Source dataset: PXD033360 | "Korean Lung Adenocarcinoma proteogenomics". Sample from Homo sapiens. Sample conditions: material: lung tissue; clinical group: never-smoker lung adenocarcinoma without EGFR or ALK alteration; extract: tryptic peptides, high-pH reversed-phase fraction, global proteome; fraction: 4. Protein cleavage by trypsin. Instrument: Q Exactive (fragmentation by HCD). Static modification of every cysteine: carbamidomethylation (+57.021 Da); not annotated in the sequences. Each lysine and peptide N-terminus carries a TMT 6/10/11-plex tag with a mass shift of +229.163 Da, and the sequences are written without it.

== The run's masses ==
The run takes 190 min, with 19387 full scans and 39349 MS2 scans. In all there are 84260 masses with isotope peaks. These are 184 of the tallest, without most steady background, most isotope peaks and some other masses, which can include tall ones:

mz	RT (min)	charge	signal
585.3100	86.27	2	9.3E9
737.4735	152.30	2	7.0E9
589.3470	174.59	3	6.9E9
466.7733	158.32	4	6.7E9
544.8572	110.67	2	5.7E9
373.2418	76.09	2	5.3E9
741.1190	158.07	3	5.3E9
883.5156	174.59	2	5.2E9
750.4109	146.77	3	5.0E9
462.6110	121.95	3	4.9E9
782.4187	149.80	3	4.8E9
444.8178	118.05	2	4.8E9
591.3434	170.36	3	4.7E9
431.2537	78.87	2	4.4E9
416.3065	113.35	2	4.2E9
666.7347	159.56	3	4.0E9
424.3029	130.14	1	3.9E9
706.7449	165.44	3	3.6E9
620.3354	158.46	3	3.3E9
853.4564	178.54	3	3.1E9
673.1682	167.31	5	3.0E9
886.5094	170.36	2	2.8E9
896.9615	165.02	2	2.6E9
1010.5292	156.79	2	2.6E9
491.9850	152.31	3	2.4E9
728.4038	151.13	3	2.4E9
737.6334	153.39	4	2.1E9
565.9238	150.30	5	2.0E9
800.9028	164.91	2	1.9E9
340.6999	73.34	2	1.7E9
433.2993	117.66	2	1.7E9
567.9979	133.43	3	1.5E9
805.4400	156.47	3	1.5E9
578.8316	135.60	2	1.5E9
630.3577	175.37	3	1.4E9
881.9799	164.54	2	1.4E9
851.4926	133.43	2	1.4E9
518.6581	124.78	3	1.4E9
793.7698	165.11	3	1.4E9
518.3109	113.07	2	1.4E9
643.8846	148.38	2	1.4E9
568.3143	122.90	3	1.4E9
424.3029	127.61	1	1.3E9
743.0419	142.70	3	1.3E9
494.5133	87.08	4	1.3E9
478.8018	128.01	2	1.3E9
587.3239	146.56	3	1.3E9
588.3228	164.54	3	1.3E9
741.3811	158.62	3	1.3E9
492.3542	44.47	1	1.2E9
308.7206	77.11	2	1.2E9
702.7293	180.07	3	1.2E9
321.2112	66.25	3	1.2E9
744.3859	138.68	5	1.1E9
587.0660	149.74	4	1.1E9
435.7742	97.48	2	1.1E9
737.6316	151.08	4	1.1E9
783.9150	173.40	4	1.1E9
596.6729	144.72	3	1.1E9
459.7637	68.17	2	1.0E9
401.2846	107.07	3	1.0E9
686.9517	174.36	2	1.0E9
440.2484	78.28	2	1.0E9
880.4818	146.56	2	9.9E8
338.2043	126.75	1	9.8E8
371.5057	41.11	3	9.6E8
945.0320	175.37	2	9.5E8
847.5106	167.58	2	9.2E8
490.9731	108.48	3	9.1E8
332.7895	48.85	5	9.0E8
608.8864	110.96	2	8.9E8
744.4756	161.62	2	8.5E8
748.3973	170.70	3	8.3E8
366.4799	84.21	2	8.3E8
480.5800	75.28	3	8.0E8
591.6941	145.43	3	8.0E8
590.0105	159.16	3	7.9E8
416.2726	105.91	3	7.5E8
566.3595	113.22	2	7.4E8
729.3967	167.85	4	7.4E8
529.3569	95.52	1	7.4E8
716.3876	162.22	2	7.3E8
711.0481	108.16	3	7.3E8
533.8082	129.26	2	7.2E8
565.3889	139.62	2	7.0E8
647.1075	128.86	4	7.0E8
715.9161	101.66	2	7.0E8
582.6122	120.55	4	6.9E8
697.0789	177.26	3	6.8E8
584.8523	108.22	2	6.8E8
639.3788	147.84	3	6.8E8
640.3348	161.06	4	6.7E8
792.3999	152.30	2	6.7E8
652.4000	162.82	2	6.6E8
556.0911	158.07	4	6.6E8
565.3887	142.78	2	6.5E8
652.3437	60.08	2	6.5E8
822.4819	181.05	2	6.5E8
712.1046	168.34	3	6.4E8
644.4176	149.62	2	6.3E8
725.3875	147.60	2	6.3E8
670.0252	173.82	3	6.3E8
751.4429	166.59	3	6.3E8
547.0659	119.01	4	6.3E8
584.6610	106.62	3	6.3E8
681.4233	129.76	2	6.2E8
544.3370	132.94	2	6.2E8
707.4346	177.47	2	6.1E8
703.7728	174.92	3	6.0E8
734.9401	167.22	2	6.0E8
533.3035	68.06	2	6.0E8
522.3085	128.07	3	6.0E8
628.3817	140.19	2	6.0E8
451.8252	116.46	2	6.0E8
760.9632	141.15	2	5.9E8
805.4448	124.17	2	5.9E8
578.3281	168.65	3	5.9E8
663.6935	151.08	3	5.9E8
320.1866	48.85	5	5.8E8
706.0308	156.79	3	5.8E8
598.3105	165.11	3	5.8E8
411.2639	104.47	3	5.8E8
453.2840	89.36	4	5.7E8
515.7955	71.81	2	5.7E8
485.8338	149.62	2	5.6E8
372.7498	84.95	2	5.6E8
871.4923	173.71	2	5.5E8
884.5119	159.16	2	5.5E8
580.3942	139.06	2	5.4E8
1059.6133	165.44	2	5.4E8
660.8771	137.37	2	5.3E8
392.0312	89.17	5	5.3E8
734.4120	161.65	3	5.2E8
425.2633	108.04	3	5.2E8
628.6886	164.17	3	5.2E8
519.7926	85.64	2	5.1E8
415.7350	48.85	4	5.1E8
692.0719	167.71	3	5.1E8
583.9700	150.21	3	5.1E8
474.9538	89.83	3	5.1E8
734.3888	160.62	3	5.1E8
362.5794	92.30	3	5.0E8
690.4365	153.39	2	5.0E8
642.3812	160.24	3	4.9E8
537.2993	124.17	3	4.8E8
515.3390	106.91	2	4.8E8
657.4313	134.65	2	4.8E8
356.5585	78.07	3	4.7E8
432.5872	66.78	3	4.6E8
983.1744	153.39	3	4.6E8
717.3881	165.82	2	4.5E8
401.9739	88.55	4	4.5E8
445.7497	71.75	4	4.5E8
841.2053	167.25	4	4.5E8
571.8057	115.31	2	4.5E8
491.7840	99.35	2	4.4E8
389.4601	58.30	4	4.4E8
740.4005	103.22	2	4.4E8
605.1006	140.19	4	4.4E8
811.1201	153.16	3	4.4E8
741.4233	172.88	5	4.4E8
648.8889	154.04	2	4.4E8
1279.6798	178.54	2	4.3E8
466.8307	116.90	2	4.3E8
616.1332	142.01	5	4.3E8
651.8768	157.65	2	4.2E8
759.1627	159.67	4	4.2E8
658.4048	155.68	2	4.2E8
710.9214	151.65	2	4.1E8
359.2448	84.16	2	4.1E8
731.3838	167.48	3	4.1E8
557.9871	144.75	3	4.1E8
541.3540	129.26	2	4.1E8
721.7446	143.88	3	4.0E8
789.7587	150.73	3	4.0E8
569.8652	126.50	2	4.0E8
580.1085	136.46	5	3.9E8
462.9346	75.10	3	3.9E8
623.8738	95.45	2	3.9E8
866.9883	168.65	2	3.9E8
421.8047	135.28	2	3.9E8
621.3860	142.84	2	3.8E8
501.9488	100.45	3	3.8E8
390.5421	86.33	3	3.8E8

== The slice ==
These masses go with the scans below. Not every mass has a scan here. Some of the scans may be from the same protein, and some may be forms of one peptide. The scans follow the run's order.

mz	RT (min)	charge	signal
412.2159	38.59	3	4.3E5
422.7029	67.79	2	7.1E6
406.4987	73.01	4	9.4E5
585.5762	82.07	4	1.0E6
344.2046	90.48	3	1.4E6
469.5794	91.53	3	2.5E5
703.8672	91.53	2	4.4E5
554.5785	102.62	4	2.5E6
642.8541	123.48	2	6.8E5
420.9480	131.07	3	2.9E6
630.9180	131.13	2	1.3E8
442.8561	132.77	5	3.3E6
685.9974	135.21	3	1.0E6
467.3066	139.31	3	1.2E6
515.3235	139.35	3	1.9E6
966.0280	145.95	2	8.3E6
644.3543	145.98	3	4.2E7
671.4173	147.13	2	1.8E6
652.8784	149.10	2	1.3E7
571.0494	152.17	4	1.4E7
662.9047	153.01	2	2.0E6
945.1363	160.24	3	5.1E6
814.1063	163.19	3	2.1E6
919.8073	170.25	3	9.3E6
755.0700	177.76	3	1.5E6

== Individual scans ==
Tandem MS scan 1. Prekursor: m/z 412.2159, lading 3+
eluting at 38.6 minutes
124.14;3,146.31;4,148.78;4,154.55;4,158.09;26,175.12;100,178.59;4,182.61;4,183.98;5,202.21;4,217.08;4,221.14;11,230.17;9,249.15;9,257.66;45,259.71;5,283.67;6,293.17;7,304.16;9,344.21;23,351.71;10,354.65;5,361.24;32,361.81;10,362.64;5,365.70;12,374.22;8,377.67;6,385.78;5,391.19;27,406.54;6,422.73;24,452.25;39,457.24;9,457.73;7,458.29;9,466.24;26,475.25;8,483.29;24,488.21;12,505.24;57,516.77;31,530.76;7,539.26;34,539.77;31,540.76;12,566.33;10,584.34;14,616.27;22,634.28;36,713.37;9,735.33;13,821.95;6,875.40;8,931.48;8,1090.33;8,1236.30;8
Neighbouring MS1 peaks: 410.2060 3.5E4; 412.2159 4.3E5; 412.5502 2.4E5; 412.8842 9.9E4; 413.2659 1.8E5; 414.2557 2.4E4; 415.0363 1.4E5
Top hit: NRTENSER
Confidence: 99%
Alternative assignments: nothing close
Source protein: Ras GTPase-activating-like protein IQGAP1 (IQGAP1, P46940)
What each peak is: y1 = 175.12 | y4 = 505.24 | y5 = 634.28 | y3 = 391.19 | y1-NH3 = 158.09 | b6^2 = 466.24 | b2-NH3 = 483.29 | b5^2 = 422.73 | b1 = 344.21 | y5-H2O = 616.27 | b3-NH3 = 584.34 | y6 = 735.33 | b4^2 = 365.70 | y4-NH3 = 488.21 | y2 = 304.16 | b4-NH3 = 713.37 | tag ion = 230.17 | b6-H2O^2 = 457.24 | b6 = 931.48 | b6-NH3^2 = 457.73 | b7^2 = 530.76 | p-NH3^3 = 406.54 | int(SE) = 217.08

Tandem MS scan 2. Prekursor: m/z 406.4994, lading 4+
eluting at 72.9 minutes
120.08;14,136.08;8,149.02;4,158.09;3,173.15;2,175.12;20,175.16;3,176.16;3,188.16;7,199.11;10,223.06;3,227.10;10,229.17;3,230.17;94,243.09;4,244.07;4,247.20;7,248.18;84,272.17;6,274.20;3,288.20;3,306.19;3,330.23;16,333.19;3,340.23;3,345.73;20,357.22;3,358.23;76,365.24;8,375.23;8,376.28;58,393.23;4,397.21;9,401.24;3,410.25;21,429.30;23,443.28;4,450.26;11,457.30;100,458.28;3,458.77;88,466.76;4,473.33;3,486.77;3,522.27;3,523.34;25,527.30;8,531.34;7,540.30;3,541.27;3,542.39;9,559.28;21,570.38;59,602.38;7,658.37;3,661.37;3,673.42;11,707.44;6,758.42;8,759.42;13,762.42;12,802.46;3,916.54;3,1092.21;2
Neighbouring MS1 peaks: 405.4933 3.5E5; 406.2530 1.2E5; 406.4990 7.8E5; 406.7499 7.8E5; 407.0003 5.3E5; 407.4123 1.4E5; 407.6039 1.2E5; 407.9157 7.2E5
Top hit: QVLHPEASRK
Confidence: 99%
Alternative assignments: nothing close
Source protein: Epithelial splicing regulatory protein 2 (ESRP2, Q9H6T0)
What each peak is: b2 = 457.30 | tag ion = 230.17 | y6^2 = 458.77 | b1 = 358.23 | b3 = 570.38 | y1 = 376.28 | a2 = 429.30 | y5^2 = 410.25 | y4^2 = 345.73 | a1 = 330.23 | y6-NH3^2 = 450.26 | y4-NH3 = 673.42 | int(PE) = 227.10 | int(PE-CO) = 199.11 | a3 = 542.39 | y7^2 = 527.30 | y3-NH3 = 602.38 | b4 = 707.44 | y5-NH3 = 802.46 | y6 = 916.54 | y6^3 = 306.19 | int(PEASR) = 541.27 | y5-H2O^2 = 401.24

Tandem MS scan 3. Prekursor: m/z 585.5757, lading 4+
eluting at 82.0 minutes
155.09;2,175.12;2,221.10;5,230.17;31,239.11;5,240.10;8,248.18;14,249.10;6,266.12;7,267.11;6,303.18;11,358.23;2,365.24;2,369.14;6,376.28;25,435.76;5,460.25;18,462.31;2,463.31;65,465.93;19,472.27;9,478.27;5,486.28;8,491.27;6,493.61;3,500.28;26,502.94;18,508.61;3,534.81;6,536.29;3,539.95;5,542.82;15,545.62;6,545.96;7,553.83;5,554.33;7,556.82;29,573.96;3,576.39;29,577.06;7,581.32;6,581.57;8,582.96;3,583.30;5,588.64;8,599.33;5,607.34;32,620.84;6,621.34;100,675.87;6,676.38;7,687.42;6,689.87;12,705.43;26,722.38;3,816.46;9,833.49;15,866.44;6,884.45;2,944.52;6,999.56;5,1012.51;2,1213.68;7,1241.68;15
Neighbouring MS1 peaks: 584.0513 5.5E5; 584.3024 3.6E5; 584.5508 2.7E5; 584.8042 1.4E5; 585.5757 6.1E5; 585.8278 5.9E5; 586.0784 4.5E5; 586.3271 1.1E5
Top hit: QGGR[Methyl]GAGATLEHQQEISK
Confidence: 80%
Alternative assignments: nothing close
Source protein: Serine/threonine-protein kinase MRCK beta (CDC42BPB, Q9Y5S2), if the peptide is right
What each peak is: b11^2 = 621.34 | y2 = 463.31 | tag ion = 230.17 | b10^2 = 556.82 | y3 = 576.39 | y4 = 705.43 | b9^2 = 500.28 | y1 = 376.28 | b12^3 = 460.25 | b13^3 = 502.94 | b11 = 1241.68 | y5 = 833.49 | b12^2 = 689.87 | b3 = 472.27 | y5-NH3 = 816.46 | b15^3 = 588.64 | p-NH3^4 isotope = 581.57 | int(HQ) = 266.12 | a11 = 1213.68 | b14^3 isotope = 545.96 | y4-H2O = 687.42 | p-NH3^4 = 581.32 | y6-NH3 = 944.52 | b14^3 = 545.62 | b9-H2O^2 = 491.27 | int(EH-H2O) = 249.10 | int(EH) = 267.11 | int(EH-CO) = 239.11 | b9 = 999.56 | b1 = 358.23

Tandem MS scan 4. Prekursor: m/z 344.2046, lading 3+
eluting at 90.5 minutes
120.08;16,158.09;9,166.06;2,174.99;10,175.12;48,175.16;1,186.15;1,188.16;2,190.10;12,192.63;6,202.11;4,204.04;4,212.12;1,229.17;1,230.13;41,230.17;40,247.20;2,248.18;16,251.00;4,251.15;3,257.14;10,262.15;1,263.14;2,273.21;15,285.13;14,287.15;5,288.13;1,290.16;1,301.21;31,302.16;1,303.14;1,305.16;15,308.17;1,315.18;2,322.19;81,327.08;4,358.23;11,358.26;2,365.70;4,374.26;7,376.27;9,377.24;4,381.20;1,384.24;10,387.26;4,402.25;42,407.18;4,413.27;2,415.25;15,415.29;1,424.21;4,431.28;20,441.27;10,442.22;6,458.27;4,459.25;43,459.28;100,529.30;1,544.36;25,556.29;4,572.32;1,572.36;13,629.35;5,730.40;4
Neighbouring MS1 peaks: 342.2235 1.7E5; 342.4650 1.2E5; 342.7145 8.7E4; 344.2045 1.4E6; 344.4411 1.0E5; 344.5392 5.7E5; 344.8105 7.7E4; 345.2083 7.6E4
Top hit: ATGLHFR
Confidence: 99%
Alternative assignments: nothing close
Source protein: Ras GTPase-activating-like protein IQGAP1 (IQGAP1, P46940) (or a close relative)
What each peak is: b3 = 459.28 | y2 = 322.19 | y1 = 175.12 | y3 = 459.25 | b2 = 402.25 | y3^2 = 230.13 | tag ion = 230.17 | b1 = 301.21 | a4 = 544.36 | a3 = 431.28 | immonium F = 120.08 | a1 = 273.21 | y2-NH3 = 305.16 | int(HF) = 285.13 | b4 = 572.36 | int(HF-CO) = 257.14 | b2-H2O = 384.24 | b3-H2O = 441.27 | y1-NH3 = 158.09 | a2 = 374.26 | y3-NH3 = 442.22 | y5 = 629.35 | y6 = 730.40 | y6^2 = 365.70 | int(LH) = 251.15 | y5^2 = 315.18 | int(GLH) = 308.17

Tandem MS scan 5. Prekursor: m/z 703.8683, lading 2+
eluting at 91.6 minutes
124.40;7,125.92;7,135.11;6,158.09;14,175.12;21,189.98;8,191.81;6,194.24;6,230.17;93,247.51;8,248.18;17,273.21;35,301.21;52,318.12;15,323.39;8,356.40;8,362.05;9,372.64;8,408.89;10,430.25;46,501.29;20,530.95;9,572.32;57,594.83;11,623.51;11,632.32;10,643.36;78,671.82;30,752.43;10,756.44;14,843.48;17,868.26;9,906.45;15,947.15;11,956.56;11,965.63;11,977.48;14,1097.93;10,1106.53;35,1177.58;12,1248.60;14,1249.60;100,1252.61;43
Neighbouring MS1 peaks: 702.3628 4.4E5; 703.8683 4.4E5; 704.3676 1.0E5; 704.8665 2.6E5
Top hit: AEAAALSTQCR
Confidence: 99%
Alternative assignments: nothing close
Source protein: Epithelial splicing regulatory protein 2 (ESRP2, Q9H6T0)
What each peak is: tag ion = 230.17 | b5 = 643.36 | b4 = 572.32 | b1 = 301.21 | b2 = 430.25 | y10 = 1106.53 | a1 = 273.21 | y1 = 175.12 | b3 = 501.29 | b7 = 843.48 | y2-NH3 = 318.12 | y8 = 906.45 | y9 = 977.48 | b6 = 756.44 | y1-NH3 = 158.09

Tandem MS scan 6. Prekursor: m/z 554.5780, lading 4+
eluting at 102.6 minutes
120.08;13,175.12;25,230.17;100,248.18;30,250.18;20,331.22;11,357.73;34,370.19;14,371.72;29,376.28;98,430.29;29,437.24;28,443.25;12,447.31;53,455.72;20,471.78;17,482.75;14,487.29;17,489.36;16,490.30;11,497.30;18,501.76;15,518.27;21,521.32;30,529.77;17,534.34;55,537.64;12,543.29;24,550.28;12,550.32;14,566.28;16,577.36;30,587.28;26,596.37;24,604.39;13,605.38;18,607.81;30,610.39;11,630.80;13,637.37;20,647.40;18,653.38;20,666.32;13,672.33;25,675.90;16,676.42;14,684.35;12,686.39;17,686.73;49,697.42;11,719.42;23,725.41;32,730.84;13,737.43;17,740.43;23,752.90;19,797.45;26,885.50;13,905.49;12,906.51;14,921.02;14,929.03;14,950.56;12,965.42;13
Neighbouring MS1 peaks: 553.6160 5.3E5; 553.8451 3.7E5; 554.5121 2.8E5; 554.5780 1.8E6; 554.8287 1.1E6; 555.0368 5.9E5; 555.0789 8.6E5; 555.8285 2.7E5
Top hit: LRNEVTVLRGENASAK
Confidence: 99%
Alternative assignments: nothing close
Source protein: CAP-Gly domain-containing linker protein 1 (CLIP1, P30622)
What each peak is: tag ion = 230.17 | y1 = 376.28 | y3 = 534.34 | y2 = 447.31 | b4-NH3 = 725.41 | b7^2 = 521.32 | b4^2 = 371.72 | y2-NH3 = 430.29 | b12-NH3^2 = 797.45 | b3-NH3 = 596.37 | y5 = 719.42 | b11-NH3^2 = 740.43 | y10^2 = 637.37 | b2^2 = 250.18 | b9-NH3^2 = 647.40 | y4 = 605.38 | b6^2 = 471.78 | y12^2 = 737.43 | b10-NH3^2 = 675.90 | p-NH3^4 = 550.32 | y7 = 905.49 | b12^3 = 537.64

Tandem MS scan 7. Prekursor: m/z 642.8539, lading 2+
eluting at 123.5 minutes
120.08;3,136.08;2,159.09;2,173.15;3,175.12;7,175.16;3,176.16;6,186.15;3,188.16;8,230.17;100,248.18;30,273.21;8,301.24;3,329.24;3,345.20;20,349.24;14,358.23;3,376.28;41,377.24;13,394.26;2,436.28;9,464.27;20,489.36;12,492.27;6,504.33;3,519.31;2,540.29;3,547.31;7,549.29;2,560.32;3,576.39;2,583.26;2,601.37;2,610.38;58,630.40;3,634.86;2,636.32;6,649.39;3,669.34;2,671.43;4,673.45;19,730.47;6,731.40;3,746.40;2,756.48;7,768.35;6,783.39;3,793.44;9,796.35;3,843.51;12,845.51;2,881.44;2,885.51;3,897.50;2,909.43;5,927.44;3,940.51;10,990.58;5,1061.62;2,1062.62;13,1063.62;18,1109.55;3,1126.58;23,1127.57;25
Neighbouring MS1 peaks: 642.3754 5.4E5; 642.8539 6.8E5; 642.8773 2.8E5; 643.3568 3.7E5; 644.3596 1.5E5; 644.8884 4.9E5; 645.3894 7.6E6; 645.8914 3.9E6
Top hit: DFGSCLK
Confidence: 99%
Alternative assignments: nothing close
Source protein: Serine/threonine-protein kinase MRCK beta (CDC42BPB, Q9Y5S2) (or a close relative)
What each peak is: tag ion = 230.17 | y1 = 376.28 | a2 = 464.27 | b1 = 345.20 | y2 = 489.36 | y6 = 940.51 | y5 = 793.44 | b4 = 636.32 | a5 = 768.35 | b2 = 492.27 | b6 = 909.43 | y3 = 649.39 | b5 = 796.35 | immonium F = 120.08 | b3 = 549.29 | a6 = 881.44

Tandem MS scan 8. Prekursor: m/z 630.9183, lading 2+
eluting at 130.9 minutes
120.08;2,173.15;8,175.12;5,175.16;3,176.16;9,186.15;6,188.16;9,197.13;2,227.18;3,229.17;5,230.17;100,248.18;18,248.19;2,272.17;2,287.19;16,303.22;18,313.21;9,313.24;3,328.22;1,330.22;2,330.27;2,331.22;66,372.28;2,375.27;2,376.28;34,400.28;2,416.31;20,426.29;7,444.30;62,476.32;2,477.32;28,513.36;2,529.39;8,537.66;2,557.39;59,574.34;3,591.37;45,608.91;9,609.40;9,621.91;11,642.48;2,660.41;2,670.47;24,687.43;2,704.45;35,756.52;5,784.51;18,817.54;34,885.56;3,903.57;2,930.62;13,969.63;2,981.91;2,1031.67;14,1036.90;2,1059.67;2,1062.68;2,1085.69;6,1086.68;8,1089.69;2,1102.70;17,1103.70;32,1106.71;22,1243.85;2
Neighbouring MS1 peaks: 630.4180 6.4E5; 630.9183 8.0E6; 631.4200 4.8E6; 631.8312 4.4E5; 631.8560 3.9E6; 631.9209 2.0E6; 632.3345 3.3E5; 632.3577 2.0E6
Top hit: TILLNTK
Confidence: 99%
Alternative assignments: nothing close
Source protein: Ras GTPase-activating-like protein IQGAP1 (IQGAP1, P46940)
What each peak is: tag ion = 230.17 | b1 = 331.22 | b2 = 444.30 | b3 = 557.39 | y3 = 591.37 | y4 = 704.45 | y5 = 817.54 | y1 = 376.28 | y2 = 477.32 | b4 = 670.47 | a2 = 416.31 | b5 = 784.51 | a1 = 303.22 | y6 = 930.62 | p-H2O^2 = 621.91 | a3 = 529.39 | b2-H2O = 426.29 | a5 = 756.52 | int(IL) = 227.18 | y3-NH3 = 574.34 | b6 = 885.56 | y4-NH3 = 687.43 | a4 = 642.48

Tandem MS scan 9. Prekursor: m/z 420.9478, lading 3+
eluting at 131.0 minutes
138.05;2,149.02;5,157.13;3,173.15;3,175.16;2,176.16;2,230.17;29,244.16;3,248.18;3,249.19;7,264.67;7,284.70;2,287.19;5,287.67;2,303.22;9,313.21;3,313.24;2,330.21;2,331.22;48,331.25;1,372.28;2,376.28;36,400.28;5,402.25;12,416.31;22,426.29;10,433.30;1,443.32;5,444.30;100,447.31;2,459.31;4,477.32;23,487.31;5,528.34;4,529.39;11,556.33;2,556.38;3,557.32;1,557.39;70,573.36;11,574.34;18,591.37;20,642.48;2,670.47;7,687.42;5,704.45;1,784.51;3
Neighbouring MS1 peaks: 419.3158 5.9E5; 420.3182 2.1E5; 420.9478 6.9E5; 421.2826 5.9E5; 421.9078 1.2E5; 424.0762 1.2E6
Same neutral mass as scan 8, in a different charge state and at about the same time. The peaks in common include that scan's b2, b3, b4, b5, y1, y2, y3 and y4.
Top hit: TILLNTK
Confidence: 99%
Alternative assignments: nothing close
Source protein: Ras GTPase-activating-like protein IQGAP1 (IQGAP1, P46940)
What each peak is: b2 = 444.30 | b3 = 557.39 | b1 = 331.22 | y1 = 376.28 | tag ion = 230.17 | y2 = 477.32 | a2 = 416.31 | y3 = 591.37 | y3-NH3 = 574.34 | a3 = 529.39 | y3-H2O = 573.36 | b2-H2O = 426.29 | a1 = 303.22 | b4 = 670.47 | y4-NH3 = 687.42 | y2-H2O = 459.31 | b5 = 784.51 | y3-NH3^2 = 287.67 | a4 = 642.48 | y4 = 704.45

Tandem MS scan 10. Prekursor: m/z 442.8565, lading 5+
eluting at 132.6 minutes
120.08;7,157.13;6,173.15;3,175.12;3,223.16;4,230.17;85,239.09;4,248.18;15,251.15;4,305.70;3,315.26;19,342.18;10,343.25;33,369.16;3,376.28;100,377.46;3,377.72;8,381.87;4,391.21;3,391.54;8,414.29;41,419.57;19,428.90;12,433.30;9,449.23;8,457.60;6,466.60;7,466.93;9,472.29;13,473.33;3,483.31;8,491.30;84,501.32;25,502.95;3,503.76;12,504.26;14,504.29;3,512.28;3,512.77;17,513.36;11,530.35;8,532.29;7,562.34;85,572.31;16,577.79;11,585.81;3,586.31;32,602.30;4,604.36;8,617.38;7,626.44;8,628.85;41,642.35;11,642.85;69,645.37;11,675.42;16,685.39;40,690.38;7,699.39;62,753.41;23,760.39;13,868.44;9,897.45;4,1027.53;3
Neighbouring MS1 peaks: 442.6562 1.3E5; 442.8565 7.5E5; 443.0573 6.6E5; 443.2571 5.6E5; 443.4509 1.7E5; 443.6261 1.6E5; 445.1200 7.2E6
Top hit: IASHDDRFLLHLADK picked at isotope +1
Confidence: 99%
Alternative assignments: nothing close
Source protein: NEDD4-binding protein 1 (N4BP1, O75113)
What each peak is: y1 = 376.28 | tag ion = 230.17 | y3 = 562.34 | y2 = 491.30 | b9^2 = 642.85 | b10^2 = 699.39 | b2 = 414.29 | b1 = 343.25 | b8^2 = 586.31 | b3 = 501.32 | b5 = 753.41 | a1 = 315.26 | b7^2 = 512.77 | y4 = 675.42 | b7-NH3^2 = 504.26 | b9^3 = 428.90 | b7-H2O^2 = 503.76 | b8-NH3^2 = 577.79 | b7^3 = 342.18 | b10^3 isotope = 466.93 | b6 = 868.44 | b8^3 isotope = 391.54 | b3-H2O = 483.31 | immonium F = 120.08 | int(DRFL) = 532.29 | b10-H2O^2 = 690.38 | b10^3 = 466.60 | int(LH-CO) = 223.16 | int(LH) = 251.15 | b8^3 = 391.21 | a3 = 473.33 | b11^3 = 512.28

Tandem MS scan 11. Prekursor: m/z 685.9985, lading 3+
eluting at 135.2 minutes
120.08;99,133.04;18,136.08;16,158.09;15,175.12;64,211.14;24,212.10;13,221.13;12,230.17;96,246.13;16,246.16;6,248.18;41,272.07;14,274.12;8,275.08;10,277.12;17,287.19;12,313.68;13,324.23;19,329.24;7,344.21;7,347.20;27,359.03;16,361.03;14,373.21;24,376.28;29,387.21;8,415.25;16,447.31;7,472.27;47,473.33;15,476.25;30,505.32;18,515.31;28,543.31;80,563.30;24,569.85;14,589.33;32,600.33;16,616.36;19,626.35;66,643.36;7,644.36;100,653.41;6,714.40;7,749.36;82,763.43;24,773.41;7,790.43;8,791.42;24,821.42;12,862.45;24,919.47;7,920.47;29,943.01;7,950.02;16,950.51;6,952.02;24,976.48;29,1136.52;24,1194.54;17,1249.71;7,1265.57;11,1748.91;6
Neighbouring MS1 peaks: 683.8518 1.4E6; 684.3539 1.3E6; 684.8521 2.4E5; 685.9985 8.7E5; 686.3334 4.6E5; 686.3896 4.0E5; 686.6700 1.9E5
Top hit: GGAGATFECNICLETAR
Confidence: 99%
Alternative assignments: nothing close
Source protein: E3 ubiquitin-protein ligase RNF5 (RNF5, Q99942)
What each peak is: b6 = 644.36 | immonium F = 120.08 | tag ion = 230.17 | y6 = 749.36 | b5 = 543.31 | b6-H2O = 626.35 | y1 = 175.12 | b4 = 472.27 | y5 = 589.33 | y4 = 476.25 | b8 = 920.47 | y8 = 976.48 | a5 = 515.31 | y3 = 347.20 | y7 = 862.45 | b7 = 791.42 | y9 = 1136.52 | a7 = 763.43 | a6 = 616.36 | immonium C(cam) = 133.04 | b10 = 1194.54 | int(FE) = 277.12 | b3 = 415.25 | int(IC-CO) = 246.13 | y1-NH3 = 158.09 | b1 = 287.19 | y10 = 1265.57 | int(CN) = 275.08 | int(IC) = 274.12 | b7-H2O = 773.41 | b2 = 344.21 | y2 = 246.16

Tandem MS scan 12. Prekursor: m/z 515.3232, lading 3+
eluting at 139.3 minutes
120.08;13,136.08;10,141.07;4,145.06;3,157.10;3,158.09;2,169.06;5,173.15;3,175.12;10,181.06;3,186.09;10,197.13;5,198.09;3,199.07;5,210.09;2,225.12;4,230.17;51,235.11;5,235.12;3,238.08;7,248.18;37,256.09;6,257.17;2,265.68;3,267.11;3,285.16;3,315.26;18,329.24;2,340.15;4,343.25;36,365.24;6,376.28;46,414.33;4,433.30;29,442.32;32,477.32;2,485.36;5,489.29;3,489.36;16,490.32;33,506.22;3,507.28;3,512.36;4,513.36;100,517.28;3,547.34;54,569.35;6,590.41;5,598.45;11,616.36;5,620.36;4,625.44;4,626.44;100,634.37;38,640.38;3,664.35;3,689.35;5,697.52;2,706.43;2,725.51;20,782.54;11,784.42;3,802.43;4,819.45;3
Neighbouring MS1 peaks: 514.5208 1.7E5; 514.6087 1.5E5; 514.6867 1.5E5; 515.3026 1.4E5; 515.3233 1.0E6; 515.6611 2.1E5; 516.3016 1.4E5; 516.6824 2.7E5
Top hit: IVALVGQSGGGK
Confidence: 99%
Alternative assignments: nothing close
Source protein: Mitochondrial potassium channel ATP-binding subunit (ABCB8, Q9NUT2)
What each peak is: b4 = 626.44 | b3 = 513.36 | y4 = 547.34 | tag ion = 230.17 | y1 = 376.28 | y5 = 634.37 | b1 = 343.25 | y3 = 490.32 | b2 = 442.32 | y2 = 433.30 | b5 = 725.51 | a1 = 315.26 | a4 = 598.45 | b6 = 782.54 | int(GQ) = 186.09 | a3 = 485.36 | y5-H2O = 616.36 | y7-NH3 = 802.43 | a2 = 414.33 | y7 = 819.45 | int(VG) = 157.10 | int(SG) = 145.06 | int(VGQ) = 285.16 | int(GQ-CO) = 158.09 | a5 = 697.52

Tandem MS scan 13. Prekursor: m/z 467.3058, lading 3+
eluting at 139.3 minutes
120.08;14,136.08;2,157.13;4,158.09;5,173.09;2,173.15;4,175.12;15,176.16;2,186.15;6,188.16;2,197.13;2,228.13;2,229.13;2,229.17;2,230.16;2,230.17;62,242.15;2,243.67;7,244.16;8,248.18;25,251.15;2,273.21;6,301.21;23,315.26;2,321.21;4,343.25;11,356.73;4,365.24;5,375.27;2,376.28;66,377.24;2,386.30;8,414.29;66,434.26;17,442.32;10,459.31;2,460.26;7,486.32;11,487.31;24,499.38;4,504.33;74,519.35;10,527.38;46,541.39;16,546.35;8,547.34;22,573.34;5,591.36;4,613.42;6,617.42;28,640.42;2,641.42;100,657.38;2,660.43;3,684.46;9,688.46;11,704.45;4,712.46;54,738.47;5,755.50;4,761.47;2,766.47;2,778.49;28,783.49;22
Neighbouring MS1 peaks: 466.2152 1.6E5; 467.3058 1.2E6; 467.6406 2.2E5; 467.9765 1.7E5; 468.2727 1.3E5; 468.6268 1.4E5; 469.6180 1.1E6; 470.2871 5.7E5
Top hit: ALINAAIQK
Confidence: 99%
Alternative assignments: nothing close
Source protein: Ras GTPase-activating-like protein IQGAP1 (IQGAP1, P46940)
What each peak is: b4 = 641.42 | y2 = 504.33 | b2 = 414.29 | y1 = 376.28 | tag ion = 230.17 | b5 = 712.46 | b3 = 527.38 | y3 = 617.42 | y2-NH3 = 487.31 | b1 = 301.21 | b6 = 783.49 | y2-H2O = 486.32 | y4 = 688.46 | a5 = 684.46 | a2 = 386.30 | y2-NH3^2 = 244.16 | a1 = 273.21 | a4 = 613.42 | a6 = 755.50 | a3 = 499.38 | int(IN) = 228.13 | b6-NH3 = 766.47 | int(IQ) = 242.15

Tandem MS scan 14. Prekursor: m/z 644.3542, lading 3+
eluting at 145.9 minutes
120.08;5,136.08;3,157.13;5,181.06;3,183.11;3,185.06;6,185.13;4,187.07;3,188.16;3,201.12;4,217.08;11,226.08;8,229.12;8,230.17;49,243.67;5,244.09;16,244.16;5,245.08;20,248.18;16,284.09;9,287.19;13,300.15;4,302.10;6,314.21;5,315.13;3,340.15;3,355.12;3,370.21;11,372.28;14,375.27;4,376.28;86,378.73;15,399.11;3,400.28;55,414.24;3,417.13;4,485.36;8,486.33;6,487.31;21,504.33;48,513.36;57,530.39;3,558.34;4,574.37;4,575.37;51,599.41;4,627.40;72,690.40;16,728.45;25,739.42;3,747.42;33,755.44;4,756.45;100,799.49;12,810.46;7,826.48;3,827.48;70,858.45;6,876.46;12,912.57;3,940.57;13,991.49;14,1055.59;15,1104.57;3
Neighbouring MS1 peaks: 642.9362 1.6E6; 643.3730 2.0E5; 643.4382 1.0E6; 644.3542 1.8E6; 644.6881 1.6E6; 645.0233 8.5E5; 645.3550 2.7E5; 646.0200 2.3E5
Top hit: GLINEALDEGDAQK
Confidence: 99%
Alternative assignments: nothing close
Source protein: Ras GTPase-activating-like protein IQGAP1 (IQGAP1, P46940)
What each peak is: b5 = 756.45 | y1 = 376.28 | b4 = 627.40 | b6 = 827.48 | b3 = 513.36 | b2 = 400.28 | y3 = 575.37 | tag ion = 230.17 | y2 = 504.33 | y5 = 747.42 | a5 = 728.45 | y2-NH3 = 487.31 | int(DE) = 245.08 | int(NE) = 244.09 | y4 = 690.40 | b8 = 1055.59 | a2 = 372.28 | y7 = 991.49 | b1 = 287.19 | b7 = 940.57 | a6 = 799.49 | y6 = 876.46 | int(DE-CO) = 217.08 | int(DEG-H2O) = 284.09 | int(LD) = 229.12 | a3 = 485.36 | int(NE-H2O) = 226.08 | b6-NH3 = 810.46 | int(DEG) = 302.10 | y6-H2O = 858.45 | y2-H2O = 486.33 | y2-NH3^2 = 244.16 | int(AL-CO) = 157.13 | a4 = 599.41 | y3-NH3 = 558.34 | int(AL) = 185.13 | int(ALD) = 300.15 | int(DEGD) = 417.13 | int(LD-CO) = 201.12 | int(EG) = 187.07 | y8 = 1104.57 | a7 = 912.57 | b5-NH3 = 739.42 | int(NEA) = 315.13

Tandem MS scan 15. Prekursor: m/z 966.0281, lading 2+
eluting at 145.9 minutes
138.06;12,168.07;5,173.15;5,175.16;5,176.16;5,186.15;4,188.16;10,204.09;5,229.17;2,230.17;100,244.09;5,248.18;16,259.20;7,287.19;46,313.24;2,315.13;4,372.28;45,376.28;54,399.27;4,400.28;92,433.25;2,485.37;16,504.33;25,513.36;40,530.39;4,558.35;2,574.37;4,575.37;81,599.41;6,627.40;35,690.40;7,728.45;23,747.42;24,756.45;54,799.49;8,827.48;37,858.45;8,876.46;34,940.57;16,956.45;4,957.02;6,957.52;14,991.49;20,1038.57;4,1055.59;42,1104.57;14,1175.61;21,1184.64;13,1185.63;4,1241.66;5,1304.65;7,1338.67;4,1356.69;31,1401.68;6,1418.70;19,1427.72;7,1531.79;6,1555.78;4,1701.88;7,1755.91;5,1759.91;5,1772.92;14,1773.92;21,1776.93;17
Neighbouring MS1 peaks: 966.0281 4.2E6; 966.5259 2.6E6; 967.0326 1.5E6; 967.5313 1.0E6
Same neutral mass as scan 14, at another charge and at about the same time. The peaks in common include that scan's y1, y2, y3, y4, y5, y6, y7 and y8.
Top hit: GLINEALDEGDAQK
Confidence: 99%
Alternative assignments: nothing close
Source protein: Ras GTPase-activating-like protein IQGAP1 (IQGAP1, P46940)
What each peak is: tag ion = 230.17 | b2 = 400.28 | y3 = 575.37 | y1 = 376.28 | b5 = 756.45 | b1 = 287.19 | a2 = 372.28 | b8 = 1055.59 | b3 = 513.36 | b6 = 827.48 | b4 = 627.40 | y6 = 876.46 | b11 = 1356.69 | y2 = 504.33 | y5 = 747.42 | a5 = 728.45 | y9 = 1175.61 | y7 = 991.49 | y11 = 1418.70 | b7 = 940.57 | a3 = 485.37 | p-NH3^2 = 957.52 | y8 = 1104.57 | b9 = 1184.64 | a6 = 799.49 | y6-H2O = 858.45 | b12 = 1427.72 | y4 = 690.40 | y10 = 1304.65 | a1 = 259.20 | y11-NH3 = 1401.68 | a4 = 599.41 | p-H2O^2 = 957.02 | y12 = 1531.79 | int(NE) = 244.09 | b10 = 1241.66 | b13 = 1555.78 | b11-H2O = 1338.67 | int(NEA) = 315.13 | b8-NH3 = 1038.57 | y3-NH3 = 558.35

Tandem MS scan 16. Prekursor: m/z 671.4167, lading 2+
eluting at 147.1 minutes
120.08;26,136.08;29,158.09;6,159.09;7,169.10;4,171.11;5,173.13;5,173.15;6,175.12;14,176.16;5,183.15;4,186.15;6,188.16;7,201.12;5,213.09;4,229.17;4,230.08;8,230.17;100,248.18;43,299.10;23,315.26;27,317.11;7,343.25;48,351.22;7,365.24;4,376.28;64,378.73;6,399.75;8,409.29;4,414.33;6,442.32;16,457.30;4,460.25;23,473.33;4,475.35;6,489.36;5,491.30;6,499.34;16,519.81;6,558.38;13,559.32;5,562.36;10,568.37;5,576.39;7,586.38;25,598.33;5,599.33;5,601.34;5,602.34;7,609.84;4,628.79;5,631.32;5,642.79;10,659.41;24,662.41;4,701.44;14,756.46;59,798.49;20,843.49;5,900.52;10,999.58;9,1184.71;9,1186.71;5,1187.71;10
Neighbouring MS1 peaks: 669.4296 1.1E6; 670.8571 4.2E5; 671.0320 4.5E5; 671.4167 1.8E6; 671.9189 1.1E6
Top hit: LVGSPPWK
Confidence: 99%
Alternative assignments: nothing close
Source protein: RPA-interacting protein (RPAIN, Q86UA6)
What each peak is: tag ion = 230.17 | y1 = 376.28 | y4 = 756.46 | b1 = 343.25 | a1 = 315.26 | b4 = 586.38 | y3 = 659.41 | b3 = 499.34 | b2 = 442.32 | a4 = 558.38 | y2 = 562.36 | y6 = 900.52 | y7 = 999.58 | immonium W = 159.09 | a2 = 414.33 | y4^2 = 378.73 | y5 = 843.49 | b4-H2O = 568.37 | p-H2O^2 = 662.41

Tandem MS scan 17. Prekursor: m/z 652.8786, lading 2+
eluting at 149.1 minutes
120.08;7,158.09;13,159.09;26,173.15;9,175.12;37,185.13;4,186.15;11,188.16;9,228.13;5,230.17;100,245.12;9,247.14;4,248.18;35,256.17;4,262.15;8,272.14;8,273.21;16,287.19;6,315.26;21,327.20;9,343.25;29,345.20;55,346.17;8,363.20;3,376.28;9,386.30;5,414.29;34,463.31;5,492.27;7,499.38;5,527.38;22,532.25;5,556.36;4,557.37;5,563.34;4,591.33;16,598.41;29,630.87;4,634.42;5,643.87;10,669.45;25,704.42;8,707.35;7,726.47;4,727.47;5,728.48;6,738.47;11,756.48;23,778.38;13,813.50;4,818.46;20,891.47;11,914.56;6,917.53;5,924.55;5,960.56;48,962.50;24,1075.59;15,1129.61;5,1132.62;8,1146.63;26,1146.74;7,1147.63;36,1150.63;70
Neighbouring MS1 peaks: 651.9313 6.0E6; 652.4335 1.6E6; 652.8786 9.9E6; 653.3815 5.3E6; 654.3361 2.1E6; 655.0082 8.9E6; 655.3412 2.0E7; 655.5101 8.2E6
Top hit: LALAASWTSR
Confidence: 99%
Alternative assignments: nothing close
Source protein: Actin-related protein 3 (ACTR3, P61158) (or a close relative)
What each peak is: tag ion = 230.17 | y1 = 175.12 | b2 = 414.29 | b4 = 598.41 | b1 = 343.25 | immonium W = 159.09 | b5 = 669.45 | y9 = 962.50 | b6 = 756.48 | b3 = 527.38 | a1 = 315.26 | y7 = 778.38 | y1-NH3 = 158.09 | b6-H2O = 738.47 | y8 = 891.47 | p-H2O^2 = 643.87 | int(ALAA) = 327.20 | y2-NH3 = 245.12 | y3-NH3 = 346.17 | y2 = 262.15 | y6 = 707.35 | a6 = 728.48 | a3 = 499.38 | y4-NH3 = 532.25 | b7-H2O = 924.55 | a2 = 386.30 | int(ALA) = 256.17 | y3 = 363.20

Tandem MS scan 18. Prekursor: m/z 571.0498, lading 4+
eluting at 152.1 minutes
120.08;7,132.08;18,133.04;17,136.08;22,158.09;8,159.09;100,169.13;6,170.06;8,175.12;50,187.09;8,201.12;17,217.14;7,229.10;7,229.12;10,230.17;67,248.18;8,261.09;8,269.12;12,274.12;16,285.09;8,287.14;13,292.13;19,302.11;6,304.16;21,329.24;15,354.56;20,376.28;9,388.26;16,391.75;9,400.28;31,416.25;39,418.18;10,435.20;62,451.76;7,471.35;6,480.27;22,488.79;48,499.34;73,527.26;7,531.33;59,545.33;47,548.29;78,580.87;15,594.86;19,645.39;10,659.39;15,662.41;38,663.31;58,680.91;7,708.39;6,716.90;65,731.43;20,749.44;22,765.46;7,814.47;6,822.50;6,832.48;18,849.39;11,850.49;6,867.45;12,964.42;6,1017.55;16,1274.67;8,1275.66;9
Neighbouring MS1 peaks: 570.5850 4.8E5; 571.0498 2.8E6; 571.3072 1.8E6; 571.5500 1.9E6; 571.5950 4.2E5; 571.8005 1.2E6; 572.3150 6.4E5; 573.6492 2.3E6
Top hit: WPIRHGIVEDWDLMER
Confidence: 99%
Alternative assignments: nothing close
Source protein: Actin-related protein 3 (ACTR3, P61158)
What each peak is: immonium W = 159.09 | y4 = 548.29 | tag ion = 230.17 | b10^2 = 716.90 | y3 = 435.20 | y5 = 663.31 | y1 = 175.12 | b6^2 = 488.79 | b7^2 = 545.33 | b1 = 416.25 | b6-NH3^2 = 480.27 | y2 = 304.16 | b8^2 = 594.86 | int(VE-CO) = 201.12 | int(DW-CO) = 274.12 | a1 = 388.26 | b9^2 = 659.39 | y2-NH3 = 287.14 | b12^2 = 867.45 | y6 = 849.39 | int(VE) = 229.12 | y3-NH3 = 418.18 | b4^2 = 391.75 | int(ME) = 261.09 | y1-NH3 = 158.09 | b5-NH3^2 = 451.76 | b4-NH3 = 765.46 | int(DW) = 302.11 | y7 = 964.42 | b10-NH3^2 = 708.39

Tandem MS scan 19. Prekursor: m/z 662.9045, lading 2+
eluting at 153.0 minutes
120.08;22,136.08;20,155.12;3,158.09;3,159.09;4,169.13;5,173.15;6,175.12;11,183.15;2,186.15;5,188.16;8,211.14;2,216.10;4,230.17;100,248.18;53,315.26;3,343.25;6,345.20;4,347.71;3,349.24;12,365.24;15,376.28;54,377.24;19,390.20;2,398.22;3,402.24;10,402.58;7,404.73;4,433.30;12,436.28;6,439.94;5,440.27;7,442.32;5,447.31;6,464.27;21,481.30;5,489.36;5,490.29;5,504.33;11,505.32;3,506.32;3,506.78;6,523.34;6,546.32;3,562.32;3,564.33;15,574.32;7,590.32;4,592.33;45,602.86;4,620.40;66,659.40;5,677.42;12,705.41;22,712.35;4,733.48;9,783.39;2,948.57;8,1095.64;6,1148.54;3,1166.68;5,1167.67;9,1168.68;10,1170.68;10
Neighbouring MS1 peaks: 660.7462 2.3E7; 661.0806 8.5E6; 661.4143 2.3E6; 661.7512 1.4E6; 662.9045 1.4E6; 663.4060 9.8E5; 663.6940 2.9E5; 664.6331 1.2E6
Top hit: FSQLPFK
Confidence: 99%
Alternative assignments: nothing close
Source protein: NEDD4-binding protein 1 (N4BP1, O75113)
What each peak is: tag ion = 230.17 | y3 = 620.40 | y1 = 376.28 | b3 = 592.33 | immonium F = 120.08 | b4 = 705.41 | b2 = 464.27 | b1 = 377.24 | a3 = 564.33 | a4 = 677.42 | a1 = 349.24 | y4 = 733.48 | y6 = 948.57 | b3-H2O = 574.32 | y2 = 523.34 | a2 = 436.28 | int(SQ) = 216.10 | y2-NH3 = 506.32 | int(LP) = 211.14 | int(LP-CO) = 183.15

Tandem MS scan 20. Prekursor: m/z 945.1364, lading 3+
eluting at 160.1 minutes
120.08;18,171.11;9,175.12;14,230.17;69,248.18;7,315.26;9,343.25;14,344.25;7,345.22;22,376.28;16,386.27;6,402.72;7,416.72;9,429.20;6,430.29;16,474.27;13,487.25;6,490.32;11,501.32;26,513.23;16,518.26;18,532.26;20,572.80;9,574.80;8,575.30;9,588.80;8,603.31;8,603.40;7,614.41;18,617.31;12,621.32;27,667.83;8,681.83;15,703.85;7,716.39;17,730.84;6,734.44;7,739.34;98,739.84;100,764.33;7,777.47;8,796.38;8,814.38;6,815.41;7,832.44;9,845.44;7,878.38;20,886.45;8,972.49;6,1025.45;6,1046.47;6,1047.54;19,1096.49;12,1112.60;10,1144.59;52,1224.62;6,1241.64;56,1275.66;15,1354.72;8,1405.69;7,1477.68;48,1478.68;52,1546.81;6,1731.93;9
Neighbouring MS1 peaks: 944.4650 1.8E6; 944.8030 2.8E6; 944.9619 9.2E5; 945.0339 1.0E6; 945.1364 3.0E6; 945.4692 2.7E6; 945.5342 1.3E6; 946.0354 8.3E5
Top hit: RWMEACLGEDLPPTTELEEGLR picked at isotope +2
Confidence: 99%
Alternative assignments: nothing close
Source protein: Ras GTPase-activating-like protein IQGAP1 (IQGAP1, P46940)
What each peak is: b10^2 isotope = 739.84 | b10^2 = 739.34 | tag ion = 230.17 | y11 = 1241.64 | b10 isotope = 1478.68 | y10 = 1144.59 | b10 = 1477.68 | y11^2 = 621.32 | y3 = 345.22 | b6^2 = 532.26 | y9 = 1047.54 | y6 = 716.39 | b9^2 = 681.83 | y1 = 175.12 | y4 = 474.27 | b8^2 = 617.31 | int(LG) = 171.11 | y10^2 = 572.80 | b4^2 = 416.72 | b4 = 832.44 | b5-NH3 = 886.45 | y5 = 603.31 | y12 = 1354.72 | b7^2 = 588.80 | y7 = 845.44 | b4-NH3 = 815.41 | int(PTTE) = 429.20 | y11-NH3 = 1224.62 | b6-NH3 = 1046.47 | b1 = 386.27

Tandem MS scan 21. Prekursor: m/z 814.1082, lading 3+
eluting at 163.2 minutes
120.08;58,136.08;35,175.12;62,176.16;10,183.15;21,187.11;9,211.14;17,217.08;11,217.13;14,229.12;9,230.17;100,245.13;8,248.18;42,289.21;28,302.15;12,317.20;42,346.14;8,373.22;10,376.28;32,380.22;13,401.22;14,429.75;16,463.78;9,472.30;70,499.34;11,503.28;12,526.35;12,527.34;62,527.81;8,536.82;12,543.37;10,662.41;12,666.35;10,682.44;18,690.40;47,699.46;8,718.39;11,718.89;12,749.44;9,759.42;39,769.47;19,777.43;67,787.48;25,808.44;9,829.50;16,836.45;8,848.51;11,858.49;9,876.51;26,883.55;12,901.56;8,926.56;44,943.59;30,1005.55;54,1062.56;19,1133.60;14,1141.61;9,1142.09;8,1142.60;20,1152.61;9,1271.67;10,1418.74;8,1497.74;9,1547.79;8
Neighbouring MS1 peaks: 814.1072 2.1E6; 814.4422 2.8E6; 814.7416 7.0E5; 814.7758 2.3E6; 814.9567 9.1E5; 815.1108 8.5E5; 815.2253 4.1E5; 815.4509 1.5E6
Top hit: SPLYSVEFSEEPFGVIVRR
Confidence: 99%
Alternative assignments: nothing close
Source protein: Lysosomal alpha-glucosidase (GAA, P10253)
What each peak is: tag ion = 230.17 | y8^2 = 472.30 | b5 = 777.43 | y1 = 175.12 | b3 = 527.34 | immonium F = 120.08 | b7 = 1005.55 | b4 = 690.40 | y8-NH3 = 926.56 | b1 = 317.20 | b5-H2O = 759.42 | immonium Y = 136.08 | y8 = 943.59 | a1 = 289.21 | b6 = 876.51 | int(PL-CO) = 183.15 | y18^2 = 1062.56 | y6-NH3 = 682.44 | int(PL) = 211.14 | y7-NH3 = 829.50 | int(PF-CO) = 217.13 | b18^2 = 1133.60 | int(PFGV) = 401.22 | y9^2 = 536.82 | a4 = 662.41 | int(PFG) = 302.15 | y4-NH3 = 526.35 | y12^2 isotope = 718.89 | y12^2 = 718.39 | a6 = 848.51 | int(SE) = 217.08 | a3 = 499.34 | y4 = 543.37 | y11-NH3 = 1271.67 | b11 = 1497.74 | b8 = 1152.61 | int(SV) = 187.11 | y8-NH3^2 = 463.78 | int(VE) = 229.12 | b6-H2O = 858.49 | a5 = 749.44 | p-NH3^3 = 808.44 | y13-NH3 = 1547.79 | y9-H2O^2 = 527.81 | y12-NH3 = 1418.74 | y6 = 699.46 | int(PF) = 245.13

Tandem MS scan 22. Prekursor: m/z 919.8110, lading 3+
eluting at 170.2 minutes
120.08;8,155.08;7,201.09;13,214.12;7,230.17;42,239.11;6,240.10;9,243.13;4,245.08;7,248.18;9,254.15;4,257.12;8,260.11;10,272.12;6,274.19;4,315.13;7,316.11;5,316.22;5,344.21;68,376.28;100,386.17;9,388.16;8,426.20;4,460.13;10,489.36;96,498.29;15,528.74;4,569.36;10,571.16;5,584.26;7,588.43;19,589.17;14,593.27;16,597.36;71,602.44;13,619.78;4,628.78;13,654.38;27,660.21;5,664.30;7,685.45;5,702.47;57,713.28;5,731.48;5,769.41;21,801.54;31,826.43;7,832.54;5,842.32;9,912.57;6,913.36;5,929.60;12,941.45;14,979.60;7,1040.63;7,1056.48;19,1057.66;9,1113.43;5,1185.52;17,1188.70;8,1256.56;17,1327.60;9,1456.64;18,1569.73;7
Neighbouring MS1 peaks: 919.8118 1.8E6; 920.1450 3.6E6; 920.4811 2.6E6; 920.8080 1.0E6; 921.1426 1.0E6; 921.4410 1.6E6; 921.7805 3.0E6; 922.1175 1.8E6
Top hit: NPGVGN[Deamidated]GDDEAAELMQQVNVLK
Confidence: 99%
Alternative assignments: nothing close
Source protein: Microtubule-associated protein RP/EB family member 1 (MAPRE1, Q15691)
What each peak is: y1 = 376.28 | y2 = 489.36 | b4 = 597.36 | b1 = 344.21 | y4 = 702.47 | tag ion = 230.17 | y5 = 801.54 | b5 = 654.38 | b6 = 769.41 | b9 = 1056.48 | y3 = 588.43 | b13 = 1456.64 | b10 = 1185.52 | b11 = 1256.56 | b3 = 498.29 | b8 = 941.45 | int(EA) = 201.09 | y6 = 929.60 | a4 = 569.36 | int(MQ) = 260.11 | y7 = 1057.66 | b12 = 1327.60 | int(MQQ) = 388.16 | int(QQ) = 257.12 | y8 = 1188.70 | int(VN) = 214.12 | b14 = 1569.73 | int(PG) = 155.08 | int(DE) = 245.08 | b7 = 826.43 | y7-NH3 = 1040.63 | int(VGN[Deamidated]) = 272.12 | y6-NH3 = 912.57 | a1 = 316.22 | y4-NH3 = 685.45 | int(DEA) = 316.11 | int(EL) = 243.13 | int(PGV) = 254.15 | int(PGVGN[Deamidated]) = 426.20

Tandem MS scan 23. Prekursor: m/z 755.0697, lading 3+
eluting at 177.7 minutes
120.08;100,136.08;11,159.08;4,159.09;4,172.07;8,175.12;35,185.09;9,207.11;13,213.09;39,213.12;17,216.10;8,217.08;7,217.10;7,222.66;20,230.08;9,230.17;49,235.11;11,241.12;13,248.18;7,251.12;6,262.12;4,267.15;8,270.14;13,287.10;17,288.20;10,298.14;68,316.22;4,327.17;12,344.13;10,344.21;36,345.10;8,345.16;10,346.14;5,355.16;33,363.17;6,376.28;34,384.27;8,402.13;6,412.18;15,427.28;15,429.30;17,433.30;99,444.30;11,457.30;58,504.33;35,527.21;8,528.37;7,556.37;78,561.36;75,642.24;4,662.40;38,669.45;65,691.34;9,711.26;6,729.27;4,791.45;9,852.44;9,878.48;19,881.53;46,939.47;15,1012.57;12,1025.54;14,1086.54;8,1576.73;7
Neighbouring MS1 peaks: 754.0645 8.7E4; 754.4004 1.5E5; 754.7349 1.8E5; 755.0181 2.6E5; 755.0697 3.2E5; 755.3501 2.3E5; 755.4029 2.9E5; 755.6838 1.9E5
Top hit: NLVLPDMFFSFYDLRR picked at isotope +1
Confidence: 98%
Alternative assignments: nothing close
Source protein: Epithelial splicing regulatory protein 2 (ESRP2, Q9H6T0)
What each peak is: immonium F = 120.08 | b3 = 556.37 | b4 = 669.45 | b2 = 457.30 | tag ion = 230.17 | b6 = 881.53 | int(PD) = 213.09 | b1 = 344.21 | y1 = 175.12 | y3^2 = 222.66 | a2 = 429.30 | y7-NH3 = 939.47 | y3-NH3 = 427.28 | int(FS-CO) = 207.11 | b7 = 1012.57 | y3 = 444.30 | immonium Y = 136.08 | int(FS) = 235.11 | int(PDM) = 344.13 | y10^2 = 691.34 | y6-NH3 = 852.44 | int(PD-CO) = 185.09 | y8-NH3 = 1086.54 | a3 = 528.37 | y12-NH3 = 1576.73 | int(FS-H2O) = 217.10 | a1 = 316.22

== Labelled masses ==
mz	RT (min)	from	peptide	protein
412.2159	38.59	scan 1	NRTENSER	IQGAP1
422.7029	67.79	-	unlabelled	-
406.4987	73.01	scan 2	QVLHPEASRK	ESRP2
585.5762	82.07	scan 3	QGGR[Methyl]GAGATLEHQQEISK (uncertain)	CDC42BPB, if the peptide is right
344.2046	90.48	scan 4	ATGLHFR	IQGAP1 (or a close relative)
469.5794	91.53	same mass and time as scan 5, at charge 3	AEAAALSTQCR	ESRP2
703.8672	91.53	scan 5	AEAAALSTQCR	ESRP2
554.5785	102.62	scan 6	LRNEVTVLRGENASAK	CLIP1
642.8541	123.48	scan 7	DFGSCLK	CDC42BPB (or a close relative)
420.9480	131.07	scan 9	TILLNTK	IQGAP1
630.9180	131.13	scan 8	TILLNTK	IQGAP1
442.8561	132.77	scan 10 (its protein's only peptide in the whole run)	IASHDDRFLLHLADK picked at isotope +1	N4BP1 (rests on one peptide)
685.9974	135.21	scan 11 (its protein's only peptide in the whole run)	GGAGATFECNICLETAR	RNF5 (rests on one peptide)
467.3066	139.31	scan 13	ALINAAIQK	IQGAP1
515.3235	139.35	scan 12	IVALVGQSGGGK	ABCB8
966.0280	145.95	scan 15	GLINEALDEGDAQK	IQGAP1
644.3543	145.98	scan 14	GLINEALDEGDAQK	IQGAP1
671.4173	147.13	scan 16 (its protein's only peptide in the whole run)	LVGSPPWK	RPAIN (rests on one peptide)
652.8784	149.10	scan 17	LALAASWTSR	ACTR3 (or a close relative)
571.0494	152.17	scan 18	WPIRHGIVEDWDLMER	ACTR3
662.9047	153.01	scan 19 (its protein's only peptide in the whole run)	FSQLPFK	N4BP1 (rests on one peptide)
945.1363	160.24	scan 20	RWMEACLGEDLPPTTELEEGLR picked at isotope +2	IQGAP1
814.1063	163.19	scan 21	SPLYSVEFSEEPFGVIVRR	GAA
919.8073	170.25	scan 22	NPGVGN[Deamidated]GDDEAAELMQQVNVLK	MAPRE1
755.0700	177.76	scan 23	NLVLPDMFFSFYDLRR picked at isotope +1	ESRP2

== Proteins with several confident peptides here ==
- Scans 1, 4, 8, 9, 13, 14, 15 and 20: 6 peptides of Ras GTPase-activating-like protein IQGAP1 (IQGAP1, P46940). These scans cover residues 52-73, 105-111, 275-282, 393-401, 543-556 and 1383-1389 of its 1657 residues. 1 of the peptides could also come from a close relative.
- Scans 2, 5 and 23: 3 peptides of Epithelial splicing regulatory protein 2 (ESRP2, Q9H6T0). These scans cover residues 77-87 and 138-163 of its 727 residues.
- Scans 10 and 19: 2 peptides of NEDD4-binding protein 1 (N4BP1, O75113). These scans cover residues 442-448 and 700-714 of its 896 residues.
- Scans 17 and 18: 2 peptides of Actin-related protein 3 (ACTR3, P61158). These scans cover residues 76-91 and 147-156 of its 418 residues. 1 of the peptides could also come from a close relative.